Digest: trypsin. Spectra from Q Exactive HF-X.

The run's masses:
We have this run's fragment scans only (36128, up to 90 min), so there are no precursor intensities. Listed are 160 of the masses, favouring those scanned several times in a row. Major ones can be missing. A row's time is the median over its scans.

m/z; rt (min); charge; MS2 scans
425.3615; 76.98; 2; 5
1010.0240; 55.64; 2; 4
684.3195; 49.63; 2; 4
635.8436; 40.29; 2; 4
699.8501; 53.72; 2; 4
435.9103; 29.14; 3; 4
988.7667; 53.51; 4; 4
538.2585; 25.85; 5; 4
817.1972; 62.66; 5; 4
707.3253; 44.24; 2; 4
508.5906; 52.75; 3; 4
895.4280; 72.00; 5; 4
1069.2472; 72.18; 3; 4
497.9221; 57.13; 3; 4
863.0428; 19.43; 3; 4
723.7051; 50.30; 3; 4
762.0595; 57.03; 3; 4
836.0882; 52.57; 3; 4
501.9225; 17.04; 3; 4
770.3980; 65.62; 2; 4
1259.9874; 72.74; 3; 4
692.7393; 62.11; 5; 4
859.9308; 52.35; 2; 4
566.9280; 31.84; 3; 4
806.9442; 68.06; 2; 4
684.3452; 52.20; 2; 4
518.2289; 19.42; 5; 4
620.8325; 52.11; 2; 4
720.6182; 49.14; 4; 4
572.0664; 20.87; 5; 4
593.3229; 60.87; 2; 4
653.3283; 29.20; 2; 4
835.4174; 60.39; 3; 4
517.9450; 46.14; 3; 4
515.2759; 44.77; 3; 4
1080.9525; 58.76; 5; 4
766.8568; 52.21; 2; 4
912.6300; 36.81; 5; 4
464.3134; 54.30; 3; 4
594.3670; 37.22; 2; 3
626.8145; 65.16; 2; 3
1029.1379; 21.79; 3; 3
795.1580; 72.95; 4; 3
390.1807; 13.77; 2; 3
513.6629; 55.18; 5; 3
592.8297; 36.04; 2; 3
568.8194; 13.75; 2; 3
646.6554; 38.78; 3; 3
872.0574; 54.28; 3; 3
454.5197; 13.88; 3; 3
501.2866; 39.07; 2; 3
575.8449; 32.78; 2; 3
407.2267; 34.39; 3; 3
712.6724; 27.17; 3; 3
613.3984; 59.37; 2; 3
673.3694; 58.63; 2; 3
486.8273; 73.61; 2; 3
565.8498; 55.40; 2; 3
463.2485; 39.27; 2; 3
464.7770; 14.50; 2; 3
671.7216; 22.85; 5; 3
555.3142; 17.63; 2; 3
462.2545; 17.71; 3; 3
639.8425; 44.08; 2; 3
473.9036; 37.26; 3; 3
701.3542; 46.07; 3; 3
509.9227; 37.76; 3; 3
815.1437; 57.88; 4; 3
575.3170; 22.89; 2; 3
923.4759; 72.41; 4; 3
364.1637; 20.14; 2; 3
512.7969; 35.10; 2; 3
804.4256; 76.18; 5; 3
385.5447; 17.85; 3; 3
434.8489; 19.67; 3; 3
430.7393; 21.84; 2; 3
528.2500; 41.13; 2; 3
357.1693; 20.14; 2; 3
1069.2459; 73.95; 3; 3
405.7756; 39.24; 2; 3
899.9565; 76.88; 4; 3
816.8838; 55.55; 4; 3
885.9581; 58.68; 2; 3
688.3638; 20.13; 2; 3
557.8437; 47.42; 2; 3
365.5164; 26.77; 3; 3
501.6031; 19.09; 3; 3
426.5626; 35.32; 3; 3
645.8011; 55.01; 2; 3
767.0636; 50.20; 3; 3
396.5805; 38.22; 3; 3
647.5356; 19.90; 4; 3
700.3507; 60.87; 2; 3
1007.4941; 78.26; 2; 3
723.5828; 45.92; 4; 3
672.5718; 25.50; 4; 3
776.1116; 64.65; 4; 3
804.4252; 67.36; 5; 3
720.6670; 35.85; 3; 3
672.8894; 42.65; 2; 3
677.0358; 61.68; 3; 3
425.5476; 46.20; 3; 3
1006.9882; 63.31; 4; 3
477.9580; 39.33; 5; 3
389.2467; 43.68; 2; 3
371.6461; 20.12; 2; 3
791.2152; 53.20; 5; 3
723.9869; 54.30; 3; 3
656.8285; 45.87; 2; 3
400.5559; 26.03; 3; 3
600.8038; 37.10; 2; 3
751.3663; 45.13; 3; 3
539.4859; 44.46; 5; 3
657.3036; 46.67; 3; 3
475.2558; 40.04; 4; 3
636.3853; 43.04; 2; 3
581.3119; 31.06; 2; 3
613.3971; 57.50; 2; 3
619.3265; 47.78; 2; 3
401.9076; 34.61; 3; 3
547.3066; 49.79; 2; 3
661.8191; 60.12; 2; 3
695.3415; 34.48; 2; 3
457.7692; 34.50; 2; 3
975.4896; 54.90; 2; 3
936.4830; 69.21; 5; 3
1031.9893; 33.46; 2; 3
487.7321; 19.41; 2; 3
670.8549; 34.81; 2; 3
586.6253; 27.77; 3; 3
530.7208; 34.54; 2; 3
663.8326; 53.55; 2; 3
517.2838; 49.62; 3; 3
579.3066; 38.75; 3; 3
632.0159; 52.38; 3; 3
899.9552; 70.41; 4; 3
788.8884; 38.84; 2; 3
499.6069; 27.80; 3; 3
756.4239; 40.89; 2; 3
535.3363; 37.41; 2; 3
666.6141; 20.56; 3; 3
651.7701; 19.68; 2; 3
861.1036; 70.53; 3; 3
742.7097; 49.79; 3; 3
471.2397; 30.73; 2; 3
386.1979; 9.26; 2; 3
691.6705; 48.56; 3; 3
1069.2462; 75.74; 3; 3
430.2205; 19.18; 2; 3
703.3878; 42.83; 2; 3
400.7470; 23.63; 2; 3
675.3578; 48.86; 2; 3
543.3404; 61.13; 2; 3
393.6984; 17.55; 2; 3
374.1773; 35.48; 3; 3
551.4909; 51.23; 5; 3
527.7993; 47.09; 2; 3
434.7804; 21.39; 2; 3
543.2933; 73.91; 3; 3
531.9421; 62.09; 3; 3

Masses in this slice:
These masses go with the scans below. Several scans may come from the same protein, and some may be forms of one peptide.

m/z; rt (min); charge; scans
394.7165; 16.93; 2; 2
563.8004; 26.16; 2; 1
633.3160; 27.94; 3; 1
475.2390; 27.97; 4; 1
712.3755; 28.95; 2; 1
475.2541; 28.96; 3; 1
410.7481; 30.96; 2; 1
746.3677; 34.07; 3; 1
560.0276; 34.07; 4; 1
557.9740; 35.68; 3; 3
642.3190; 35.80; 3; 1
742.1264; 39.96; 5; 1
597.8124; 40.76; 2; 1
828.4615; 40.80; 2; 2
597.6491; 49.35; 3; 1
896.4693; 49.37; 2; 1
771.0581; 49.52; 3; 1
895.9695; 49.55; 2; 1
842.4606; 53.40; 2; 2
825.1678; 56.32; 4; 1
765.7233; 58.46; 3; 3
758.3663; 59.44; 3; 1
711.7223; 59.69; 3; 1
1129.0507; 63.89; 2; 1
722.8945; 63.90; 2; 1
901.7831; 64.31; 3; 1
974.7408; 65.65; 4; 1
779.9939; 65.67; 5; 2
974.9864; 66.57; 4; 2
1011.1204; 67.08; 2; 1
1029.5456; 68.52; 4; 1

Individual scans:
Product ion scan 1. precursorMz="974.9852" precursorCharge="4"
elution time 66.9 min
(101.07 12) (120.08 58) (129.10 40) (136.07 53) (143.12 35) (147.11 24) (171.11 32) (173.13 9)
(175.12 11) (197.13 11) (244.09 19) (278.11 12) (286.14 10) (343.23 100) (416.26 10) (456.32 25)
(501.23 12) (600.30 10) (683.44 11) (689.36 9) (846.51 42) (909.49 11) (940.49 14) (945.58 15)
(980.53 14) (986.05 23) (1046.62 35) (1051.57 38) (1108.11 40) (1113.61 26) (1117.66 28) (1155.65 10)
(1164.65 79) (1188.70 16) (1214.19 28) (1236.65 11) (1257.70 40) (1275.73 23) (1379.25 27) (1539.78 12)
Plausible peptides:
1) N(deam)AIGGKFPLYNLGFGNNLNYNFLENMALENHGLAR 40%
Peak identities: 175.12 is y1; 416.26 is y4; 909.49 is y8; 980.53 is y9; 689.36 is b7; 120.08 is imm F; 136.07 is imm Y

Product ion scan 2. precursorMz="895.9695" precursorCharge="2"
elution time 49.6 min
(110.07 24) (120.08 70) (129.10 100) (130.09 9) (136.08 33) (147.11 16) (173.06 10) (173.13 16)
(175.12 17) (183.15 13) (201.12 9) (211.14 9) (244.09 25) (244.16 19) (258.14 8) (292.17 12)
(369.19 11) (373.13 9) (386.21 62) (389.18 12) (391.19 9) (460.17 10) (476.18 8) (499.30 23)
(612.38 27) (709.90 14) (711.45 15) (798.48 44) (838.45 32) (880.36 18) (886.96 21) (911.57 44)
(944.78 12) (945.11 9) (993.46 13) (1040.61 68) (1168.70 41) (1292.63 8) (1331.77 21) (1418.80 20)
Plausible peptides:
1) DGAESYKELSVLLPNR 99%
Peak identities: 175.12 is y1; 386.21 is y3; 499.30 is y4; 612.38 is y5; 711.45 is y6; 798.48 is y7; 911.57 is y8; 1040.61 is y9; 1168.70 is y10; 1331.77 is y11; 1418.80 is y12; 709.90 is y12 2+; 838.45 is y15 2+; 173.06 is b2; 244.09 is b3; 373.13 is b4; 460.17 is b5; 880.36 is b8; 993.46 is b9; 1292.63 is b12; 369.19 is y3-NH3; 886.96 is p-H2O 2+; 173.13 is LS-CO internal; 183.15 is LP-CO internal; 201.12 is LS internal; 211.14 is LP internal; 258.14 is KE internal; 292.17 is YK internal; 136.08 is imm Y

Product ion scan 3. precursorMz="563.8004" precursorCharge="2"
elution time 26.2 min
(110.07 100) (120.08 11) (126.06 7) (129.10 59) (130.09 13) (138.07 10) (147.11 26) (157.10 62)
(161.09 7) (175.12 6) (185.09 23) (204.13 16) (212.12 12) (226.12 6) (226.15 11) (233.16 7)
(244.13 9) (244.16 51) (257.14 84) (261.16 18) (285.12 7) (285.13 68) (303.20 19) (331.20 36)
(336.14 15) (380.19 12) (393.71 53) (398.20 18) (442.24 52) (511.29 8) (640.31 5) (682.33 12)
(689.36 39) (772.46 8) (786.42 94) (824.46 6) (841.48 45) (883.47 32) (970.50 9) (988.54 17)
Plausible peptides:
1) GVSPPPSNMLK 99%
Peak identities: 147.11 is y1; 689.36 is y6; 786.42 is y7; 393.71 is y7 2+; 883.47 is y8; 442.24 is y8 2+; 970.50 is y9; 157.10 is b2; 244.13 is b3; 130.09 is y1-NH3; 226.12 is b3-H2O; 129.10 is a2; 185.09 is SP internal; 640.31 is PPSNML internal

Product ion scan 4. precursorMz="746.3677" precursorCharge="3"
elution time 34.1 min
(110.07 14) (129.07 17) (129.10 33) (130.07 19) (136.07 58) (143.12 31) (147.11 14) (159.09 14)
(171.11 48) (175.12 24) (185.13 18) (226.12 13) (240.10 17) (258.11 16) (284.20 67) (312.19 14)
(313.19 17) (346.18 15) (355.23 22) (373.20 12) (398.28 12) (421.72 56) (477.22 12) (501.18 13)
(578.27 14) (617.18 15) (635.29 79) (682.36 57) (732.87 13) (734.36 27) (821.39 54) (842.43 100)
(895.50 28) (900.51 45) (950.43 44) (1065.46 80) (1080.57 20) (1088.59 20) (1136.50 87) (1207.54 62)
Plausible peptides:
1) YLDKTEQWSMLPPETKDR 60%
Peak identities: 175.12 is y1; 373.20 is y6 2+; 842.43 is y7; 421.72 is y7 2+; 136.07 is imm Y; 159.09 is imm W
Another precursor seems to contribute: GILAADESVGTMGNR, 2+, precursor 745.86. Ions: 171.11 is b2; 284.20 is b3; 346.18 is y3; 355.23 is b4; 477.22 is y4; 578.27 is y5; 635.29 is y6; 734.36 is y7; 821.39 is y8; 950.43 is y9; 1065.46 is y10; 1136.50 is y11; 1207.54 is y12

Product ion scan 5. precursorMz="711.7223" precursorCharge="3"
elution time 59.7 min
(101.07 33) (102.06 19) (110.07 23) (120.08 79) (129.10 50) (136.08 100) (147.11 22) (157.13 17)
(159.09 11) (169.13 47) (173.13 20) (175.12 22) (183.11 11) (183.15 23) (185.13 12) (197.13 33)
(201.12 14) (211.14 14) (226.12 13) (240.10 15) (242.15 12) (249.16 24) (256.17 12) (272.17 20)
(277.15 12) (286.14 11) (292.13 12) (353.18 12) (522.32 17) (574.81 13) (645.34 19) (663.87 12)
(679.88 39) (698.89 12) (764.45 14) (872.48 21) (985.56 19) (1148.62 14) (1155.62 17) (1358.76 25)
Plausible peptides:
1) LYQQLEPLYLNLHAYVR 90%
Peak identities: 175.12 is y1; 645.34 is y5; 872.48 is y7; 985.56 is y8; 574.81 is y9 2+; 1358.76 is y11; 679.88 is y11 2+; 277.15 is b2; 249.16 is a2; 101.07 is imm Q; 102.06 is imm E; 110.07 is imm H; 136.08 is imm Y

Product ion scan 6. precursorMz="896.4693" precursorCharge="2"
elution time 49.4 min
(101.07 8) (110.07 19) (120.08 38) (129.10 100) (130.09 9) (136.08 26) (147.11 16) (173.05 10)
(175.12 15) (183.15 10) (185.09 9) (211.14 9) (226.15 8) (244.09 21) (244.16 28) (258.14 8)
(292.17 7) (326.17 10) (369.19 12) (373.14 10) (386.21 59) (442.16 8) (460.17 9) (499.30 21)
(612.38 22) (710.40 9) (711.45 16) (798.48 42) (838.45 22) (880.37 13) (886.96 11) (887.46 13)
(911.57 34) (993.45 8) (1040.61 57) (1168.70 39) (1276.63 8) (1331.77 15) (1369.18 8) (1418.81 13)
Plausible peptides:
1) DGAESYKELSVLLPNR via the M+1 peak 99%
Peak identities: 175.12 is y1; 386.21 is y3; 499.30 is y4; 612.38 is y5; 711.45 is y6; 798.48 is y7; 911.57 is y8; 1040.61 is y9; 1168.70 is y10; 1331.77 is y11; 1418.81 is y12; 838.45 is y15 2+; 173.05 is b2; 244.09 is b3; 373.14 is b4; 460.17 is b5; 880.37 is b8; 993.45 is b9; 369.19 is y3-NH3; 442.16 is b5-H2O; 886.96 is p-H2O 2+; 183.15 is LP-CO internal; 211.14 is LP internal; 258.14 is KE internal; 292.17 is YK internal; 136.08 is imm Y; 887.46 is p-H2O 2+ 13C

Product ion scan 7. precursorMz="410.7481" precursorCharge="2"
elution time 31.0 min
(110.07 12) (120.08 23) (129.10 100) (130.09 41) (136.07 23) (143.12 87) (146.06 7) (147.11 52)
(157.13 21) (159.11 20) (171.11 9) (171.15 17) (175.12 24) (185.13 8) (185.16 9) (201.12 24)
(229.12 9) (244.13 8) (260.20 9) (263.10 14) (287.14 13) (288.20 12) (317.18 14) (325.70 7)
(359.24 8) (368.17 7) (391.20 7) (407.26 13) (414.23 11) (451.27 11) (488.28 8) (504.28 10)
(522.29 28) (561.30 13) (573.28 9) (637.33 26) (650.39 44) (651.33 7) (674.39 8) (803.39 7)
Plausible peptides:
1) GLKDFLK 99%
Peak identities: 147.11 is y1; 260.20 is y2; 407.26 is y3; 522.29 is y4; 650.39 is y5; 325.70 is y5 2+; 171.11 is b2; 414.23 is b4; 561.30 is b5; 674.39 is b6; 129.10 is y1-H2O; 130.09 is y1-NH3; 504.28 is y4-H2O; 317.18 is y5-NH3 2+; 143.12 is a2; 244.13 is KD internal; 263.10 is DF internal; 391.20 is KDF internal; 120.08 is imm F

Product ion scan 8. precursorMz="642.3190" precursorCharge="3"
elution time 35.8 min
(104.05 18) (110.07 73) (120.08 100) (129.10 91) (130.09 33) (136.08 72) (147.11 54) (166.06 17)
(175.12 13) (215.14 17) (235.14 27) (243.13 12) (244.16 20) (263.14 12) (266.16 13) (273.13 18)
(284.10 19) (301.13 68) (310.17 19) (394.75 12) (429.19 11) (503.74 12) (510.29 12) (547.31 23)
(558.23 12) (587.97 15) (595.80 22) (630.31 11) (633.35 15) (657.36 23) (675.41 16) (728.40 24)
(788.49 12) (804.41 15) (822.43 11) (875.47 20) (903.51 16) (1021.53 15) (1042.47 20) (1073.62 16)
Plausible peptides:
1) YHQEYMGLDLKDATLK 99%
Peak identities: 147.11 is y1; 547.31 is y5; 675.41 is y6; 788.49 is y7; 394.75 is y7 2+; 903.51 is y8; 1073.62 is y10; 587.97 is y15 3+; 301.13 is b2; 429.19 is b3; 558.23 is b4; 129.10 is y1-H2O; 130.09 is y1-NH3; 804.41 is y14-NH3 2+; 273.13 is a2; 215.14 is TL internal; 104.05 is imm M; 110.07 is imm H; 136.08 is imm Y
Another precursor seems to contribute: HKGTSVDGHSLASSNTDFAFSLYK, 4+, precursor 643.06. Ions: 266.16 is b2; 310.17 is y2; 510.29 is y4; 657.36 is y5; 728.40 is y6; 875.47 is y7

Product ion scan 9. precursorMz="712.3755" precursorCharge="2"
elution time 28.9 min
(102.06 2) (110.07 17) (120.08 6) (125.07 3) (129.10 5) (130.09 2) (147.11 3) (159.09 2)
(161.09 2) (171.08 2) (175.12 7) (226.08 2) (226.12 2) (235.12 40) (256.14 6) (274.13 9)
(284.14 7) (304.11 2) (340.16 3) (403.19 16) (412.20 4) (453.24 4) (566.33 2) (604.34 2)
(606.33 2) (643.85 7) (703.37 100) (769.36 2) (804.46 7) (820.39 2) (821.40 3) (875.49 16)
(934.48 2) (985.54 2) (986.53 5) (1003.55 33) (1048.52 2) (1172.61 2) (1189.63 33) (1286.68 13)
Plausible peptides:
1) HPWQASLQTSLR 99%
Peak identities: 175.12 is y1; 604.34 is y5; 804.46 is y7; 875.49 is y8; 1003.55 is y9; 1189.63 is y10; 1286.68 is y11; 643.85 is y11 2+; 235.12 is b2; 985.54 is y9-H2O; 986.53 is y9-NH3; 1172.61 is y10-NH3; 403.19 is b3-H2O; 703.37 is p-H2O 2+; 256.14 is PW-CO internal; 284.14 is PW internal; 412.20 is PWQ internal; 110.07 is imm H; 159.09 is imm W

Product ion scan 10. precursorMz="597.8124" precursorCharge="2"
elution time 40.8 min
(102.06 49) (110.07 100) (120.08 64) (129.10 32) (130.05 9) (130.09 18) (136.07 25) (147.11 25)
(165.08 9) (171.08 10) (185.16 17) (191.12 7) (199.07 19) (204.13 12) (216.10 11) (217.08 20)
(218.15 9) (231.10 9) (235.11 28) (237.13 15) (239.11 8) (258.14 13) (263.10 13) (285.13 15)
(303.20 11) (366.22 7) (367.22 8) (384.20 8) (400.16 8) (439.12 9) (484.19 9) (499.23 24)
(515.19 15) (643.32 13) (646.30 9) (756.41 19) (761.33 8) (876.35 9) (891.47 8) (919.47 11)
Plausible peptides:
1) (fo)-MRDVILYEK 45%
Peak identities: 147.11 is y1; 643.32 is b5; 756.41 is b6; 919.47 is b7; 129.10 is y1-H2O; 130.09 is y1-NH3; 258.14 is y2-H2O; 891.47 is a7; 102.06 is imm E; 136.07 is imm Y

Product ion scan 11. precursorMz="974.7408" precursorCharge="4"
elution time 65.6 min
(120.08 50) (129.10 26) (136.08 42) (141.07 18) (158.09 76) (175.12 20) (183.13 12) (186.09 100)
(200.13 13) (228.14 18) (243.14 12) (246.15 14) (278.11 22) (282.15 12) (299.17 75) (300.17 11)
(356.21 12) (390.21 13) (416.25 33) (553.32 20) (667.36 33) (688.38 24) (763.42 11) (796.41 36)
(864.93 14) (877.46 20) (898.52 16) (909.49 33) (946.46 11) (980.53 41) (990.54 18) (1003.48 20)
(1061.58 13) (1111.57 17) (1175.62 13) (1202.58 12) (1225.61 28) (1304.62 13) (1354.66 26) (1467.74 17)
Plausible peptides:
1) NAIGGKFPLYNLGFGNNLNYNFLENMALENHGLAR 99%
Peak identities: 175.12 is y1; 553.32 is y5; 667.36 is y6; 796.41 is y7; 909.49 is y8; 980.53 is y9; 1111.57 is y10; 1225.61 is y11; 1354.66 is y12; 1467.74 is y13; 864.93 is y15 2+; 946.46 is y16 2+; 1003.48 is y17 2+; 1202.58 is y21 2+; 1304.62 is y23 2+; 186.09 is b2; 299.17 is b3; 688.38 is b7; 898.52 is b9; 1061.58 is b10; 1175.62 is b11; 282.15 is b3-NH3; 158.09 is a2; 228.14 is NL internal; 278.11 is YN internal; 390.21 is GGKF internal; 120.08 is imm F; 136.08 is imm Y

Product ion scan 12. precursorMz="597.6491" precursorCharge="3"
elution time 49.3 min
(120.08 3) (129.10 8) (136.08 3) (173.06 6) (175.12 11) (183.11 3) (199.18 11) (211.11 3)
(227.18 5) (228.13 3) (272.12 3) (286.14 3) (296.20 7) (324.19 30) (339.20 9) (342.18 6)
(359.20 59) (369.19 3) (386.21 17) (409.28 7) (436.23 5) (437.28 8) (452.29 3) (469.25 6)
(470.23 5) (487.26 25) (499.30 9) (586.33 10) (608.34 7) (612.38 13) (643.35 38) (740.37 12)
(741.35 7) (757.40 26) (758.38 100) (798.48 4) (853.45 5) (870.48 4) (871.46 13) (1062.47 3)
The same neutral mass as scan 2, in a different charge state and at about the same time. Recurring here: scan 2's b2, y1, y3, y4, y5 and y7.
Plausible peptides:
1) DGAESYKELSVLLPNR 90%
Peak identities: 175.12 is y1; 386.21 is y3; 499.30 is y4; 612.38 is y5; 798.48 is y7; 173.06 is b2; 369.19 is y3-NH3; 1062.47 is b10-H2O; 136.08 is imm Y

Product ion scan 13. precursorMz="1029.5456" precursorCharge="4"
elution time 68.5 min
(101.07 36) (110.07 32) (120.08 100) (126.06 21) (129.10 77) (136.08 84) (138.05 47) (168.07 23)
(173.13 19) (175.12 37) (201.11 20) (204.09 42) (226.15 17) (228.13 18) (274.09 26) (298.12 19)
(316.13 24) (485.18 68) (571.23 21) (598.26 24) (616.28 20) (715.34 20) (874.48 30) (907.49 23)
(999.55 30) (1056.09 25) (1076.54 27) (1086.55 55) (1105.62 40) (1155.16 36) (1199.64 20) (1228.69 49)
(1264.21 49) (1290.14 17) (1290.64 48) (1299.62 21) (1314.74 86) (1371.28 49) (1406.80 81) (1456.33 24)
Plausible peptides:
1) EMQGGLVGSDETVALTAFVVIALHHGLAVLPDKNSEQLR 90%
Peak identities: 175.12 is y1; 874.48 is y7; 1086.55 is y9; 1199.64 is y10; 907.49 is y16 2+; 999.55 is y18 2+; 1056.09 is y19 2+; 1105.62 is y20 2+; 1155.16 is y21 2+; 1228.69 is y22 2+; 1264.21 is y23 2+; 1314.74 is y24 2+; 1371.28 is y25 2+; 1406.80 is y26 2+; 1456.33 is y27 2+; 616.28 is b6; 715.34 is b7; 485.18 is b5-H2O; 598.26 is b6-H2O; 228.13 is GGL internal; 101.07 is imm Q; 110.07 is imm H; 120.08 is imm F

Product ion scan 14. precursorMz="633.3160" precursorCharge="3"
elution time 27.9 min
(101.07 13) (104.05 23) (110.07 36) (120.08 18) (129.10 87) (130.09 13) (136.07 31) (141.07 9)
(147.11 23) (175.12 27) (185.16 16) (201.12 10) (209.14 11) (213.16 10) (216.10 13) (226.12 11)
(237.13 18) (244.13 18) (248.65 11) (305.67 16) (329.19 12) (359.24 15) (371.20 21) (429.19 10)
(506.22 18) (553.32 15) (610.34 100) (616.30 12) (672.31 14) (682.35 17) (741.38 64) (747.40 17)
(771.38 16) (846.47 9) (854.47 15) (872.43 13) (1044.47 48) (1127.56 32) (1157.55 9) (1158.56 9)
Plausible peptides:
1) SGVYQHVSGEIMGGHAIR 99%
Peak identities: 175.12 is y1; 359.24 is y3; 248.65 is y4 2+; 553.32 is y5; 610.34 is y6; 305.67 is y6 2+; 741.38 is y7; 371.20 is y7 2+; 854.47 is y8; 1127.56 is y11; 682.35 is y13 2+; 244.13 is b3; 672.31 is b6; 771.38 is b7; 1044.47 is b10; 1157.55 is b11; 226.12 is b3-H2O; 209.14 is HV-CO internal; 237.13 is HV internal; 429.19 is YQH internal; 101.07 is imm Q; 104.05 is imm M; 110.07 is imm H; 136.07 is imm Y; 1158.56 is b11 13C

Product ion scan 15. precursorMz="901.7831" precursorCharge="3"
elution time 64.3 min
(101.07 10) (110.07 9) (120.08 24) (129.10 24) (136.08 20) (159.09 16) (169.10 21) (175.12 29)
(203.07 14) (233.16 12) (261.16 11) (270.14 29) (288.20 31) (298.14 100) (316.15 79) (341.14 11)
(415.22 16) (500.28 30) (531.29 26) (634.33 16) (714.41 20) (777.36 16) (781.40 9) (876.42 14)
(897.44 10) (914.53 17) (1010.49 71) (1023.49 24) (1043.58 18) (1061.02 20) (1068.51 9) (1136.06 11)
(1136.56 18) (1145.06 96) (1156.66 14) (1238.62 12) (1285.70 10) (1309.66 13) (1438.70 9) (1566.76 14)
Plausible peptides:
1) DSLVPATPENIQEASKFVMDIQDR 99%
Peak identities: 175.12 is y1; 531.29 is y4; 777.36 is y6; 876.42 is y7; 1023.49 is y8; 1238.62 is y10; 1309.66 is y11; 1438.70 is y12; 1566.76 is y13; 897.44 is y15 2+; 1010.49 is y17 2+; 1061.02 is y18 2+; 1145.06 is y20 2+; 203.07 is b2; 316.15 is b3; 415.22 is b4; 1136.06 is y20-H2O 2+; 1136.56 is y20-NH3 2+; 298.14 is b3-H2O; 169.10 is PA internal; 270.14 is PAT internal; 341.14 is PEN internal; 101.07 is imm Q; 120.08 is imm F

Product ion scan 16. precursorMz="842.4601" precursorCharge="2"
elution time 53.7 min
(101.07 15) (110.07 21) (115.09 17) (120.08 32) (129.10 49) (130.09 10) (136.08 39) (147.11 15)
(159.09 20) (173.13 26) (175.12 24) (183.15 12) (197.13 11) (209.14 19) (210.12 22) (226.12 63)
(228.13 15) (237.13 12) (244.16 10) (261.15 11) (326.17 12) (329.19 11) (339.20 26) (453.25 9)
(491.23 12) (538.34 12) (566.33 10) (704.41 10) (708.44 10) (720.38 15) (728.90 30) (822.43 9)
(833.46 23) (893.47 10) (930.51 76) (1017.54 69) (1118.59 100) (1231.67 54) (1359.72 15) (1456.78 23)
Plausible peptides:
1) K(fo)APQLTSPELMALTR 35%
2) (fo)-KAPQLTSPELMALTR 25%
These differ only in where the modification sits.
Peak identities (top candidate): 175.12 is y1; 704.41 is y6; 833.46 is y7; 930.51 is y8; 1017.54 is y9; 1118.59 is y10; 1231.67 is y11; 1359.72 is y12; 1456.78 is y13; 728.90 is y13 2+; 228.13 is b2; 453.25 is b4; 566.33 is b5; 720.38 is y13-NH3 2+; 210.12 is b2-H2O; 129.10 is a1; 538.34 is a5; 226.12 is PQ internal; 339.20 is PQL internal; 101.07 is imm Q

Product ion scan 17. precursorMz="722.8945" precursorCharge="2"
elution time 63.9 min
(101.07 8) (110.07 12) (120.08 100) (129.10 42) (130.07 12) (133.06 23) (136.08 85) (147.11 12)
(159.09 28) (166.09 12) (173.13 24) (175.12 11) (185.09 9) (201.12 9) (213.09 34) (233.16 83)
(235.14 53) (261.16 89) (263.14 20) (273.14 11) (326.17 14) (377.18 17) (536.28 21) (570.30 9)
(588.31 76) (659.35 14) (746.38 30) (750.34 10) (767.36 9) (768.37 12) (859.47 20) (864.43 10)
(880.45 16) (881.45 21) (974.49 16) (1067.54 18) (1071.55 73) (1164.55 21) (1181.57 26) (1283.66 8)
Plausible peptides:
1) FLIPDISAPGTWK 99%
Peak identities: 147.11 is y1; 588.31 is y5; 659.35 is y6; 746.38 is y7; 859.47 is y8; 974.49 is y9; 1071.55 is y10; 536.28 is y10 2+; 261.16 is b2; 129.10 is y1-H2O; 570.30 is y5-H2O; 233.16 is a2; 173.13 is IS-CO internal; 185.09 is PD-CO internal; 201.12 is IS internal; 213.09 is PD internal; 326.17 is IPD internal; 120.08 is imm F; 159.09 is imm W

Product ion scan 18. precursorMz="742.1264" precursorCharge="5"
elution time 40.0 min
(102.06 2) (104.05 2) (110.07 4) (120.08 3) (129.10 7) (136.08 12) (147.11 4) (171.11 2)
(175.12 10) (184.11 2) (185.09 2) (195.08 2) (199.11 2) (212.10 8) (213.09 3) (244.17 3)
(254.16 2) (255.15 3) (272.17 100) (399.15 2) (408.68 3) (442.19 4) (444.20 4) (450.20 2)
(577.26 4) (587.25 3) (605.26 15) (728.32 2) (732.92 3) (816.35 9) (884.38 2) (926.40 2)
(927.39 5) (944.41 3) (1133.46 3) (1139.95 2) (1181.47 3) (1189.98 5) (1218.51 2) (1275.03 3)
Plausible peptides:
1) TPENYPNAGLTMNYCRNPDADKSPW(ox)CYTTDPR 40%
2) TPENYPNAGLTM(ox)NYCRNPDADKSPWCYTTDPR 25%
3) TPENYPNAGLTMNYCRNPDADKSP(ox)WCYTTDPR 10%
4) TPENYPNAGLTMNYCRNP(ox)DADKSPWCYTTDPR 10%
These differ only in where the modification sits.
Peak identities (top candidate): 175.12 is y1; 272.17 is y2; 884.38 is y15 2+; 1275.03 is y21 2+; 199.11 is b2; 442.19 is b4; 605.26 is b5; 816.35 is b7; 944.41 is b9; 254.16 is y2-H2O; 255.15 is y2-NH3; 587.25 is b5-H2O; 926.40 is b9-H2O; 927.39 is b9-NH3; 171.11 is a2; 577.26 is a5; 184.11 is PN-CO internal; 185.09 is SP internal; 212.10 is PN internal; 213.09 is PD internal; 399.15 is PDAD internal; 102.06 is imm E; 104.05 is imm M; 136.08 is imm Y

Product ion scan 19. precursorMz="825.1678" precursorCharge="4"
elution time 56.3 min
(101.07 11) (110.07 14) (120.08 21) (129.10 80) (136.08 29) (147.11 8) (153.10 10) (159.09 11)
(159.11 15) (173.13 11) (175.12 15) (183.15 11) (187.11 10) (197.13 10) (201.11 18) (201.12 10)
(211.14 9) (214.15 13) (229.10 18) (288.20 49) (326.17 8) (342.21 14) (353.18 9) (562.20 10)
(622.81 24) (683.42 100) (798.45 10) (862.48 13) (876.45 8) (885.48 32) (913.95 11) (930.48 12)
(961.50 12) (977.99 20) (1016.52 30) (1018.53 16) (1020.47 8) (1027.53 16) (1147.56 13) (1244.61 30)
Plausible peptides:
1) QLQESLSHNPELGLAQGSFAFIHKDFDIR 60%
Peak identities: 175.12 is y1; 288.20 is y2; 930.48 is y7; 876.45 is y15 2+; 961.50 is y17 2+; 353.18 is b3-NH3; 1020.47 is b9-NH3; 1244.61 is b23-NH3 2+; 101.07 is a1; 214.15 is a2; 342.21 is a3; 110.07 is imm H; 120.08 is imm F

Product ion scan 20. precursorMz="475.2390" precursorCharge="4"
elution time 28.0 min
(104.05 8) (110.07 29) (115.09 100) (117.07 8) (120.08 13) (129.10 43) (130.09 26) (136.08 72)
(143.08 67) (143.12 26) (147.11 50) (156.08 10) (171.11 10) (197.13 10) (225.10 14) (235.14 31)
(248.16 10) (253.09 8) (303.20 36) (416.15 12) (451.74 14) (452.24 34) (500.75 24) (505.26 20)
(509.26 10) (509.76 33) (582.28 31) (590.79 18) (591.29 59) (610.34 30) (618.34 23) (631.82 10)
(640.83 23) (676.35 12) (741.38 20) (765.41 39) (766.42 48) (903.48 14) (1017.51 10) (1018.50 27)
Plausible peptides:
1) SGVYQHVSGEIMGGHAIR 60%
Peak identities: 610.34 is y6; 741.38 is y7; 117.07 is a2; 104.05 is imm M; 110.07 is imm H; 136.08 is imm Y
Another precursor seems to contribute: AAVYNHFISDGVK, 3+, precursor 474.25. Ions: 143.08 is b2; 147.11 is y1; 303.20 is y3; 505.26 is y5; 618.34 is y6; 765.41 is y7

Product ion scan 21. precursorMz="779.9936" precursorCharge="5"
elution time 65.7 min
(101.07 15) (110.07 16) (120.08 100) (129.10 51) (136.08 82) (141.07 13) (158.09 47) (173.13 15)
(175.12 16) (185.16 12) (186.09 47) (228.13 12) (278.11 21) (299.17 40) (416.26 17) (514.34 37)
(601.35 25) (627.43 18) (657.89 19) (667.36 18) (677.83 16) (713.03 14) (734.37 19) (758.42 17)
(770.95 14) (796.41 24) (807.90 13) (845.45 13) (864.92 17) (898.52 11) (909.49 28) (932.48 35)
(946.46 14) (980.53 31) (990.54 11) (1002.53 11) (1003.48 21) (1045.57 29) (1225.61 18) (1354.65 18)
Same neutral mass as scan 11, at another charge and at about the same time. Recurring here: that scan's y7, y8, y9, y11, y12, y15 2+, y16 2+ and y17 2+.
Plausible peptides:
1) NAIGGKFPLYNLGFGNNLNYNFLENMALENHGLAR 90%
Peak identities: 175.12 is y1; 416.26 is y4; 667.36 is y6; 796.41 is y7; 909.49 is y8; 980.53 is y9; 1225.61 is y11; 1354.65 is y12; 677.83 is y12 2+; 734.37 is y13 2+; 807.90 is y14 2+; 864.92 is y15 2+; 946.46 is y16 2+; 1003.48 is y17 2+; 186.09 is b2; 299.17 is b3; 898.52 is b9; 158.09 is a2; 228.13 is NL internal; 278.11 is YN internal; 110.07 is imm H; 120.08 is imm F; 136.08 is imm Y

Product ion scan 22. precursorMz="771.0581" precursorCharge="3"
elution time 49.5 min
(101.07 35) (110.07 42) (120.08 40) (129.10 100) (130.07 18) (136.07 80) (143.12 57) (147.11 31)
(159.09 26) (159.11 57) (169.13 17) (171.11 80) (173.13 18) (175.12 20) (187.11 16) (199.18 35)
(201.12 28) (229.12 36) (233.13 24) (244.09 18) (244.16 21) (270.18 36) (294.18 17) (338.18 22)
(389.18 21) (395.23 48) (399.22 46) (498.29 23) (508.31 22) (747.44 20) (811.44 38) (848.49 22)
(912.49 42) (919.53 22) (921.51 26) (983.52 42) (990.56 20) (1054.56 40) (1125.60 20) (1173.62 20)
Plausible peptides:
1) AVVEVDESGTQAAAATGM(ox)VITFK 99%
Peak identities: 147.11 is y1; 294.18 is y2; 395.23 is y3; 508.31 is y4; 811.44 is y7; 912.49 is y8; 983.52 is y9; 1054.56 is y10; 1125.60 is y11; 171.11 is b2; 270.18 is b3; 399.22 is b4; 498.29 is b5; 129.10 is y1-H2O; 747.44 is y7-CH4SO; 848.49 is y8-CH4SO; 919.53 is y9-CH4SO; 990.56 is y10-CH4SO; 143.12 is a2; 201.12 is VE-CO internal; 229.12 is VE internal; 101.07 is imm Q; 120.08 is imm F

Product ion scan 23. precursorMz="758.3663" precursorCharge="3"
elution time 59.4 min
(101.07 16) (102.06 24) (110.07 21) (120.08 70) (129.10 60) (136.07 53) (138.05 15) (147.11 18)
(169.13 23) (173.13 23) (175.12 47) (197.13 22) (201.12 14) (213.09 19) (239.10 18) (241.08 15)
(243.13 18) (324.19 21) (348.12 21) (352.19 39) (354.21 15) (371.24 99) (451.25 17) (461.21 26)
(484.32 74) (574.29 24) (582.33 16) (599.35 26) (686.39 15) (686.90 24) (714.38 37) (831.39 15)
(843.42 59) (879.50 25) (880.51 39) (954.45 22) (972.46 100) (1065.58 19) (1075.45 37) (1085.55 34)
Plausible peptides:
1) AM(ox)ELLQEEDLIEEDDIPVR 99%
Peak identities: 175.12 is y1; 371.24 is y3; 484.32 is y4; 599.35 is y5; 714.38 is y6; 843.42 is y7; 972.46 is y8; 1085.55 is y9; 348.12 is b3; 461.21 is b4; 574.29 is b5; 831.39 is b7; 1075.45 is b9; 354.21 is y3-NH3; 954.45 is y8-H2O; 169.13 is PV-CO internal; 197.13 is PV internal; 243.13 is EL internal; 101.07 is imm Q; 102.06 is imm E

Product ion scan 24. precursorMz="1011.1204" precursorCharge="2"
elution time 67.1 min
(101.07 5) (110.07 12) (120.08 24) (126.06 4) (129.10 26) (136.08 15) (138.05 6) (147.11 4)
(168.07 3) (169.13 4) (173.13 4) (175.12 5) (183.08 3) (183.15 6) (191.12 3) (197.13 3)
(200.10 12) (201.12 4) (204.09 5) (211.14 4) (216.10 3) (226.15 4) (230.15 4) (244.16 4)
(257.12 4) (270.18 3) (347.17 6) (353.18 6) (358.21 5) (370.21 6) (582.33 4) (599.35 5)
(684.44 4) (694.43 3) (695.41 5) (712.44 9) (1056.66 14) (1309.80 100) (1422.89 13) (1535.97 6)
Plausible peptides:
1) TKQQLIPGVPFLLQALVR 90%
Peak identities: 175.12 is y1; 1056.66 is y9; 1309.80 is y12; 1422.89 is y13; 1535.97 is y14; 230.15 is b2; 358.21 is b3; 599.35 is b5; 712.44 is b6; 582.33 is b5-NH3; 694.43 is b6-H2O; 695.41 is b6-NH3; 684.44 is a6; 169.13 is VP-CO internal; 183.15 is IP-CO internal; 197.13 is VP internal; 200.10 is QA internal; 211.14 is IP internal; 257.12 is QQ internal; 370.21 is QQL internal; 101.07 is imm Q; 120.08 is imm F

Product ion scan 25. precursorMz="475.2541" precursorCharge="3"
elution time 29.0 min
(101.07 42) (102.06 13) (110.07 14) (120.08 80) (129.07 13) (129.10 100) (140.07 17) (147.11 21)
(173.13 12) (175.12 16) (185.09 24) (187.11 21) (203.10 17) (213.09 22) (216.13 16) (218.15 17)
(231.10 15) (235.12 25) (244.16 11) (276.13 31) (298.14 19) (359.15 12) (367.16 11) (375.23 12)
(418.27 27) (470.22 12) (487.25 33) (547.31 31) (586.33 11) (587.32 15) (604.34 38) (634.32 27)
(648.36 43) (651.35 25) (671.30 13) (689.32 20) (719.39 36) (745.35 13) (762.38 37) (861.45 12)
The same neutral mass as scan 9, in a different charge state and at about the same time. The peaks in common include that scan's b2, y1 and y5.
Plausible peptides:
1) HPWQASLQTSLR 90%
Peak identities: 175.12 is y1; 375.23 is y3; 604.34 is y5; 235.12 is b2; 586.33 is y5-H2O; 587.32 is y5-NH3; 689.32 is b6-H2O; 101.07 is imm Q; 110.07 is imm H

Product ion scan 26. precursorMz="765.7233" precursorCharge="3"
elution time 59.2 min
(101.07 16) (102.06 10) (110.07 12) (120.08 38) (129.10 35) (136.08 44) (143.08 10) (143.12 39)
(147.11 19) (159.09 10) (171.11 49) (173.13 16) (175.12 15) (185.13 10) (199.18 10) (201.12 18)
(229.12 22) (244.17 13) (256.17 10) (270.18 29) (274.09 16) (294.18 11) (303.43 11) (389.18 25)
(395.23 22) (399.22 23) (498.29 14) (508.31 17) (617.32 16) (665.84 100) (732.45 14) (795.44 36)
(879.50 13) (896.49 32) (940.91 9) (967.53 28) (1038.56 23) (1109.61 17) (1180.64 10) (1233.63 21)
Relative to scan 22, the neutral mass is about 16.00 Da lighter. Recurring here: that scan's b2, b3, b4, b5, y1, y2, y3 and y4. Shifted by that mass: scan 22's y7 to 795.44, y8 to 896.49, y9 to 967.53, y10 to 1038.56, y11 to 1109.61.
Plausible peptides:
1) AVVEVDESGTQAAAATGMVITFK 99%
Peak identities: 147.11 is y1; 294.18 is y2; 395.23 is y3; 508.31 is y4; 795.44 is y7; 896.49 is y8; 967.53 is y9; 1038.56 is y10; 1109.61 is y11; 1180.64 is y12; 171.11 is b2; 270.18 is b3; 399.22 is b4; 498.29 is b5; 129.10 is y1-H2O; 143.12 is a2; 143.08 is AA internal; 201.12 is VE-CO internal; 229.12 is VE internal; 389.18 is TGMV internal; 101.07 is imm Q; 102.06 is imm E; 120.08 is imm F

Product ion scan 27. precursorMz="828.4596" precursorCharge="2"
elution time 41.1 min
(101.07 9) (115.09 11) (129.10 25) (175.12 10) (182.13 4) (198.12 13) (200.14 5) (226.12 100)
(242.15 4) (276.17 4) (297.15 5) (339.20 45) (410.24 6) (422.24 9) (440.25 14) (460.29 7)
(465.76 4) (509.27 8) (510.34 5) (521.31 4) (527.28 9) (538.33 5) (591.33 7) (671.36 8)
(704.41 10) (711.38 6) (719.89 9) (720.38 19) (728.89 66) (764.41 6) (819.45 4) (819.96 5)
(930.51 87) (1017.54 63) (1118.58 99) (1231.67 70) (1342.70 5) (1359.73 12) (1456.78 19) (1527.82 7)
Plausible peptides:
1) KAPQLTSPELMALTR 99%
Peak identities: 175.12 is y1; 276.17 is y2; 460.29 is y4; 591.33 is y5; 704.41 is y6; 930.51 is y8; 465.76 is y8 2+; 1017.54 is y9; 509.27 is y9 2+; 1118.58 is y10; 1231.67 is y11; 1359.73 is y12; 1456.78 is y13; 728.89 is y13 2+; 1527.82 is y14; 764.41 is y14 2+; 200.14 is b2; 538.33 is b5; 1342.70 is y12-NH3; 671.36 is y12-H2O 2+; 719.89 is y13-H2O 2+; 720.38 is y13-NH3 2+; 182.13 is b2-H2O; 521.31 is b5-NH3; 510.34 is a5; 819.45 is p-H2O 2+; 198.12 is PQ-CO internal; 226.12 is PQ internal; 242.15 is QL internal; 297.15 is APQ internal; 339.20 is PQL internal; 410.24 is APQL internal; 440.25 is PQLT internal; 527.28 is PQLTS internal; 101.07 is imm Q; 819.96 is p-H2O 2+ 13C

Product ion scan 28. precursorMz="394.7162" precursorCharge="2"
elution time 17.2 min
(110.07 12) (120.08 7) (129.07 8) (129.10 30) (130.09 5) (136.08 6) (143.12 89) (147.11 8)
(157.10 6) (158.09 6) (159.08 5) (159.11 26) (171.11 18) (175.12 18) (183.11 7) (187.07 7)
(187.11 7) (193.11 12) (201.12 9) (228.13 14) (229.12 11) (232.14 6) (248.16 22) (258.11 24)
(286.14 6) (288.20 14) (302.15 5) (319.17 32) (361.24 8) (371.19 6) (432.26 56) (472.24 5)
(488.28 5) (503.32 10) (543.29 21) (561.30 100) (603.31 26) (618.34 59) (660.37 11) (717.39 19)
Plausible peptides:
1) AGVELSGR 99%
Peak identities: 175.12 is y1; 232.14 is y2; 319.17 is y3; 432.26 is y4; 561.30 is y5; 660.37 is y6; 717.39 is y7; 129.07 is b2; 228.13 is b3; 158.09 is y1-NH3; 302.15 is y3-NH3; 543.29 is y5-H2O
Another precursor seems to contribute: AVDAALTK, 2+, precursor 394.73. Ions: 147.11 is y1; 171.11 is b2; 248.16 is y2; 286.14 is b3; 361.24 is y3; 503.32 is y5; 618.34 is y6

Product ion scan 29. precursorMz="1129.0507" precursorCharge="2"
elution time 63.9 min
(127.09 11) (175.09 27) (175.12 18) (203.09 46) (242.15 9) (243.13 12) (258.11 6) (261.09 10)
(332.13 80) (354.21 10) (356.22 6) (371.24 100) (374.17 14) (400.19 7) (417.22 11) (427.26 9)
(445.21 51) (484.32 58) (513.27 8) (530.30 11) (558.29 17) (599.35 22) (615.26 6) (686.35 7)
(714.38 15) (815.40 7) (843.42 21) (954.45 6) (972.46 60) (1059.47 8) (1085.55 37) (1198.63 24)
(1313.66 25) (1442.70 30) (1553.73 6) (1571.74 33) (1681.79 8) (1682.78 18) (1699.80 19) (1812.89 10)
Against scan 23, this peptide measures about 15.99 Da lighter. Recurring here: scan 23's y1, y3, y4, y5, y6, y7, y8 and y9. Moved by the same mass: that scan's b3 to 332.13, b4 to 445.21, b5 to 558.29, b7 to 815.40, b9 to 1059.47.
Plausible peptides:
1) AMELLQEEDLIEEDDIPVR 99%
Peak identities: 175.12 is y1; 371.24 is y3; 484.32 is y4; 599.35 is y5; 714.38 is y6; 843.42 is y7; 972.46 is y8; 1085.55 is y9; 1198.63 is y10; 1313.66 is y11; 1442.70 is y12; 1571.74 is y13; 1699.80 is y14; 1812.89 is y15; 203.09 is b2; 332.13 is b3; 445.21 is b4; 558.29 is b5; 686.35 is b6; 815.40 is b7; 1059.47 is b9; 354.21 is y3-NH3; 954.45 is y8-H2O; 1553.73 is y13-H2O; 1681.79 is y14-H2O; 1682.78 is y14-NH3; 175.09 is a2; 417.22 is a4; 530.30 is a5; 242.15 is LQ internal; 243.13 is EL internal; 258.11 is QE internal; 261.09 is ME internal; 356.22 is ELL internal; 374.17 is MEL internal

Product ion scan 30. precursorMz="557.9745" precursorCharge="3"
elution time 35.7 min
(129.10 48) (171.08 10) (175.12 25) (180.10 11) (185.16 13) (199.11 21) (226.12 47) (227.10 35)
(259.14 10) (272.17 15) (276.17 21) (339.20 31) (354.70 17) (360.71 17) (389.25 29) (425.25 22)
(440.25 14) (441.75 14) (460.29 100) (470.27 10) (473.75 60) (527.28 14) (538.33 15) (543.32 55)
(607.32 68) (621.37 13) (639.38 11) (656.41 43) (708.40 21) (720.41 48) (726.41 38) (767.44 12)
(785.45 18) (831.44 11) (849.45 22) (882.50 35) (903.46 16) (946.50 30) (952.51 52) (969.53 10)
Against scan 27, this peptide measures about 16.00 Da heavier. The peaks in common include scan 27's b5, y1, y2 and y4. Moved by the same mass, divided by the ion's charge: that scan's y5 to 607.32, y6 to 720.41, y8 to 946.50, y8 2+ to 473.75.
Plausible peptides:
1) KAPQLTSPELM(ox)ALTR 99%
Peak identities: 175.12 is y1; 276.17 is y2; 389.25 is y3; 460.29 is y4; 607.32 is y5; 720.41 is y6; 360.71 is y6 2+; 849.45 is y7; 946.50 is y8; 473.75 is y8 2+; 425.25 is b4; 538.33 is b5; 639.38 is b6; 726.41 is b7; 952.51 is b9; 259.14 is y2-NH3; 543.32 is y5-CH4SO; 656.41 is y6-CH4SO; 785.45 is y7-CH4SO; 831.44 is y7-H2O; 882.50 is y8-CH4SO; 441.75 is y8-CH4SO 2+; 969.53 is y9-CH4SO; 621.37 is b6-H2O; 708.40 is b7-H2O; 354.70 is b7-H2O 2+; 199.11 is PE-CO internal; 226.12 is PQ internal; 227.10 is PE internal; 339.20 is PQL internal; 440.25 is PQLT internal; 527.28 is PQLTS internal

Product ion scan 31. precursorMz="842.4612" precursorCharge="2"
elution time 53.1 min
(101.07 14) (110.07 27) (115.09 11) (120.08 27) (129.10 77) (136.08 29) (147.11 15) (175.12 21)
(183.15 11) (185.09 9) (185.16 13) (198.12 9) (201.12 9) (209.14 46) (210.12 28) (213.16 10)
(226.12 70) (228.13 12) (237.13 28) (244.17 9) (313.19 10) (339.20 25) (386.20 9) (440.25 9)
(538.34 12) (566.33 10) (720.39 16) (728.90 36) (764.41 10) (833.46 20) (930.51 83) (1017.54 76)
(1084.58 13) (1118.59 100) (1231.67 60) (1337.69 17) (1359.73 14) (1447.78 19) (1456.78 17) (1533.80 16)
Plausible peptides:
1) K(fo)APQLTSPELMALTR 40%
2) (fo)-KAPQLTSPELMALTR 20%
These differ only in where the modification sits.
Peak identities (top candidate): 175.12 is y1; 833.46 is y7; 930.51 is y8; 1017.54 is y9; 1118.59 is y10; 1231.67 is y11; 1359.73 is y12; 1456.78 is y13; 728.90 is y13 2+; 764.41 is y14 2+; 228.13 is b2; 566.33 is b5; 720.39 is y13-NH3 2+; 210.12 is b2-H2O; 129.10 is a1; 538.34 is a5; 185.09 is SP internal; 198.12 is PQ-CO internal; 226.12 is PQ internal; 339.20 is PQL internal; 440.25 is PQLT internal; 101.07 is imm Q

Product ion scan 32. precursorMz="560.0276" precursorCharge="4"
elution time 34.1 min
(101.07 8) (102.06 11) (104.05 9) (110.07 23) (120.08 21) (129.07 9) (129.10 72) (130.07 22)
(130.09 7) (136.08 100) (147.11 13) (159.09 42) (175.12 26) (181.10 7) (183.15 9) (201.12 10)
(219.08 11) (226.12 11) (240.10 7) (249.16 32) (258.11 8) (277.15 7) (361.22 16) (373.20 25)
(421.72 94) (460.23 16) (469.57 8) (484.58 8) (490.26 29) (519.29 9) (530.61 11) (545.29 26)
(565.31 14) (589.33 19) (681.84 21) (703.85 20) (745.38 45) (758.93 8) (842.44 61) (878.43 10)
Plausible peptides:
1) YLDKTEQWSMLPPETKDR 90%
Peak identities: 175.12 is y1; 519.29 is y4; 745.38 is y6; 373.20 is y6 2+; 842.44 is y7; 421.72 is y7 2+; 277.15 is b2; 878.43 is b7; 249.16 is a2; 219.08 is SM internal; 240.10 is EQ-H2O internal; 258.11 is EQ internal; 101.07 is imm Q; 102.06 is imm E; 104.05 is imm M; 136.08 is imm Y; 159.09 is imm W

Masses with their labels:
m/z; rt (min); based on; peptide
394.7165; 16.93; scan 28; AGVELSGR
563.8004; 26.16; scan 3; GVSPPPSNMLK
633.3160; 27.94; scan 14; SGVYQHVSGEIMGGHAIR
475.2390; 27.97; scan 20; SGVYQHVSGEIMGGHAIR (uncertain)
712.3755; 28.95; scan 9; HPWQASLQTSLR
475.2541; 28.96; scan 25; HPWQASLQTSLR
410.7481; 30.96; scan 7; GLKDFLK
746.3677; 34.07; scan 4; YLDKTEQWSMLPPETKDR (uncertain)
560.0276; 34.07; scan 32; YLDKTEQWSMLPPETKDR
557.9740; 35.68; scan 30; KAPQLTSPELM(ox)ALTR
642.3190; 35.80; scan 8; YHQEYMGLDLKDATLK
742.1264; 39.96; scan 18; TPENYPNAGLTMNYCRNPDADKSPW(ox)CYTTDPR (site uncertain)
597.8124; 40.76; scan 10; (fo)-MRDVILYEK (only a guess)
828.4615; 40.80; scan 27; KAPQLTSPELMALTR
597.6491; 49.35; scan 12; DGAESYKELSVLLPNR
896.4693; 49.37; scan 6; DGAESYKELSVLLPNR via the M+1 peak
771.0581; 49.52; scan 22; AVVEVDESGTQAAAATGM(ox)VITFK
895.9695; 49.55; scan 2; DGAESYKELSVLLPNR
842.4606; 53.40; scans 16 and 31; K(fo)APQLTSPELMALTR (only a guess)
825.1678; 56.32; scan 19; QLQESLSHNPELGLAQGSFAFIHKDFDIR (uncertain)
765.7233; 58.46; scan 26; AVVEVDESGTQAAAATGMVITFK
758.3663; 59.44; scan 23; AM(ox)ELLQEEDLIEEDDIPVR
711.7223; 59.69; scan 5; LYQQLEPLYLNLHAYVR
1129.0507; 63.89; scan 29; AMELLQEEDLIEEDDIPVR
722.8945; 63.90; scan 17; FLIPDISAPGTWK
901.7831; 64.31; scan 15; DSLVPATPENIQEASKFVMDIQDR
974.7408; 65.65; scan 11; NAIGGKFPLYNLGFGNNLNYNFLENMALENHGLAR
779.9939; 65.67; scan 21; NAIGGKFPLYNLGFGNNLNYNFLENMALENHGLAR
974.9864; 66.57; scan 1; N(deam)AIGGKFPLYNLGFGNNLNYNFLENMALENHGLAR (only a guess)
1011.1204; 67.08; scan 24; TKQQLIPGVPFLLQALVR
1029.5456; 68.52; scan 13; EMQGGLVGSDETVALTAFVVIALHHGLAVLPDKNSEQLR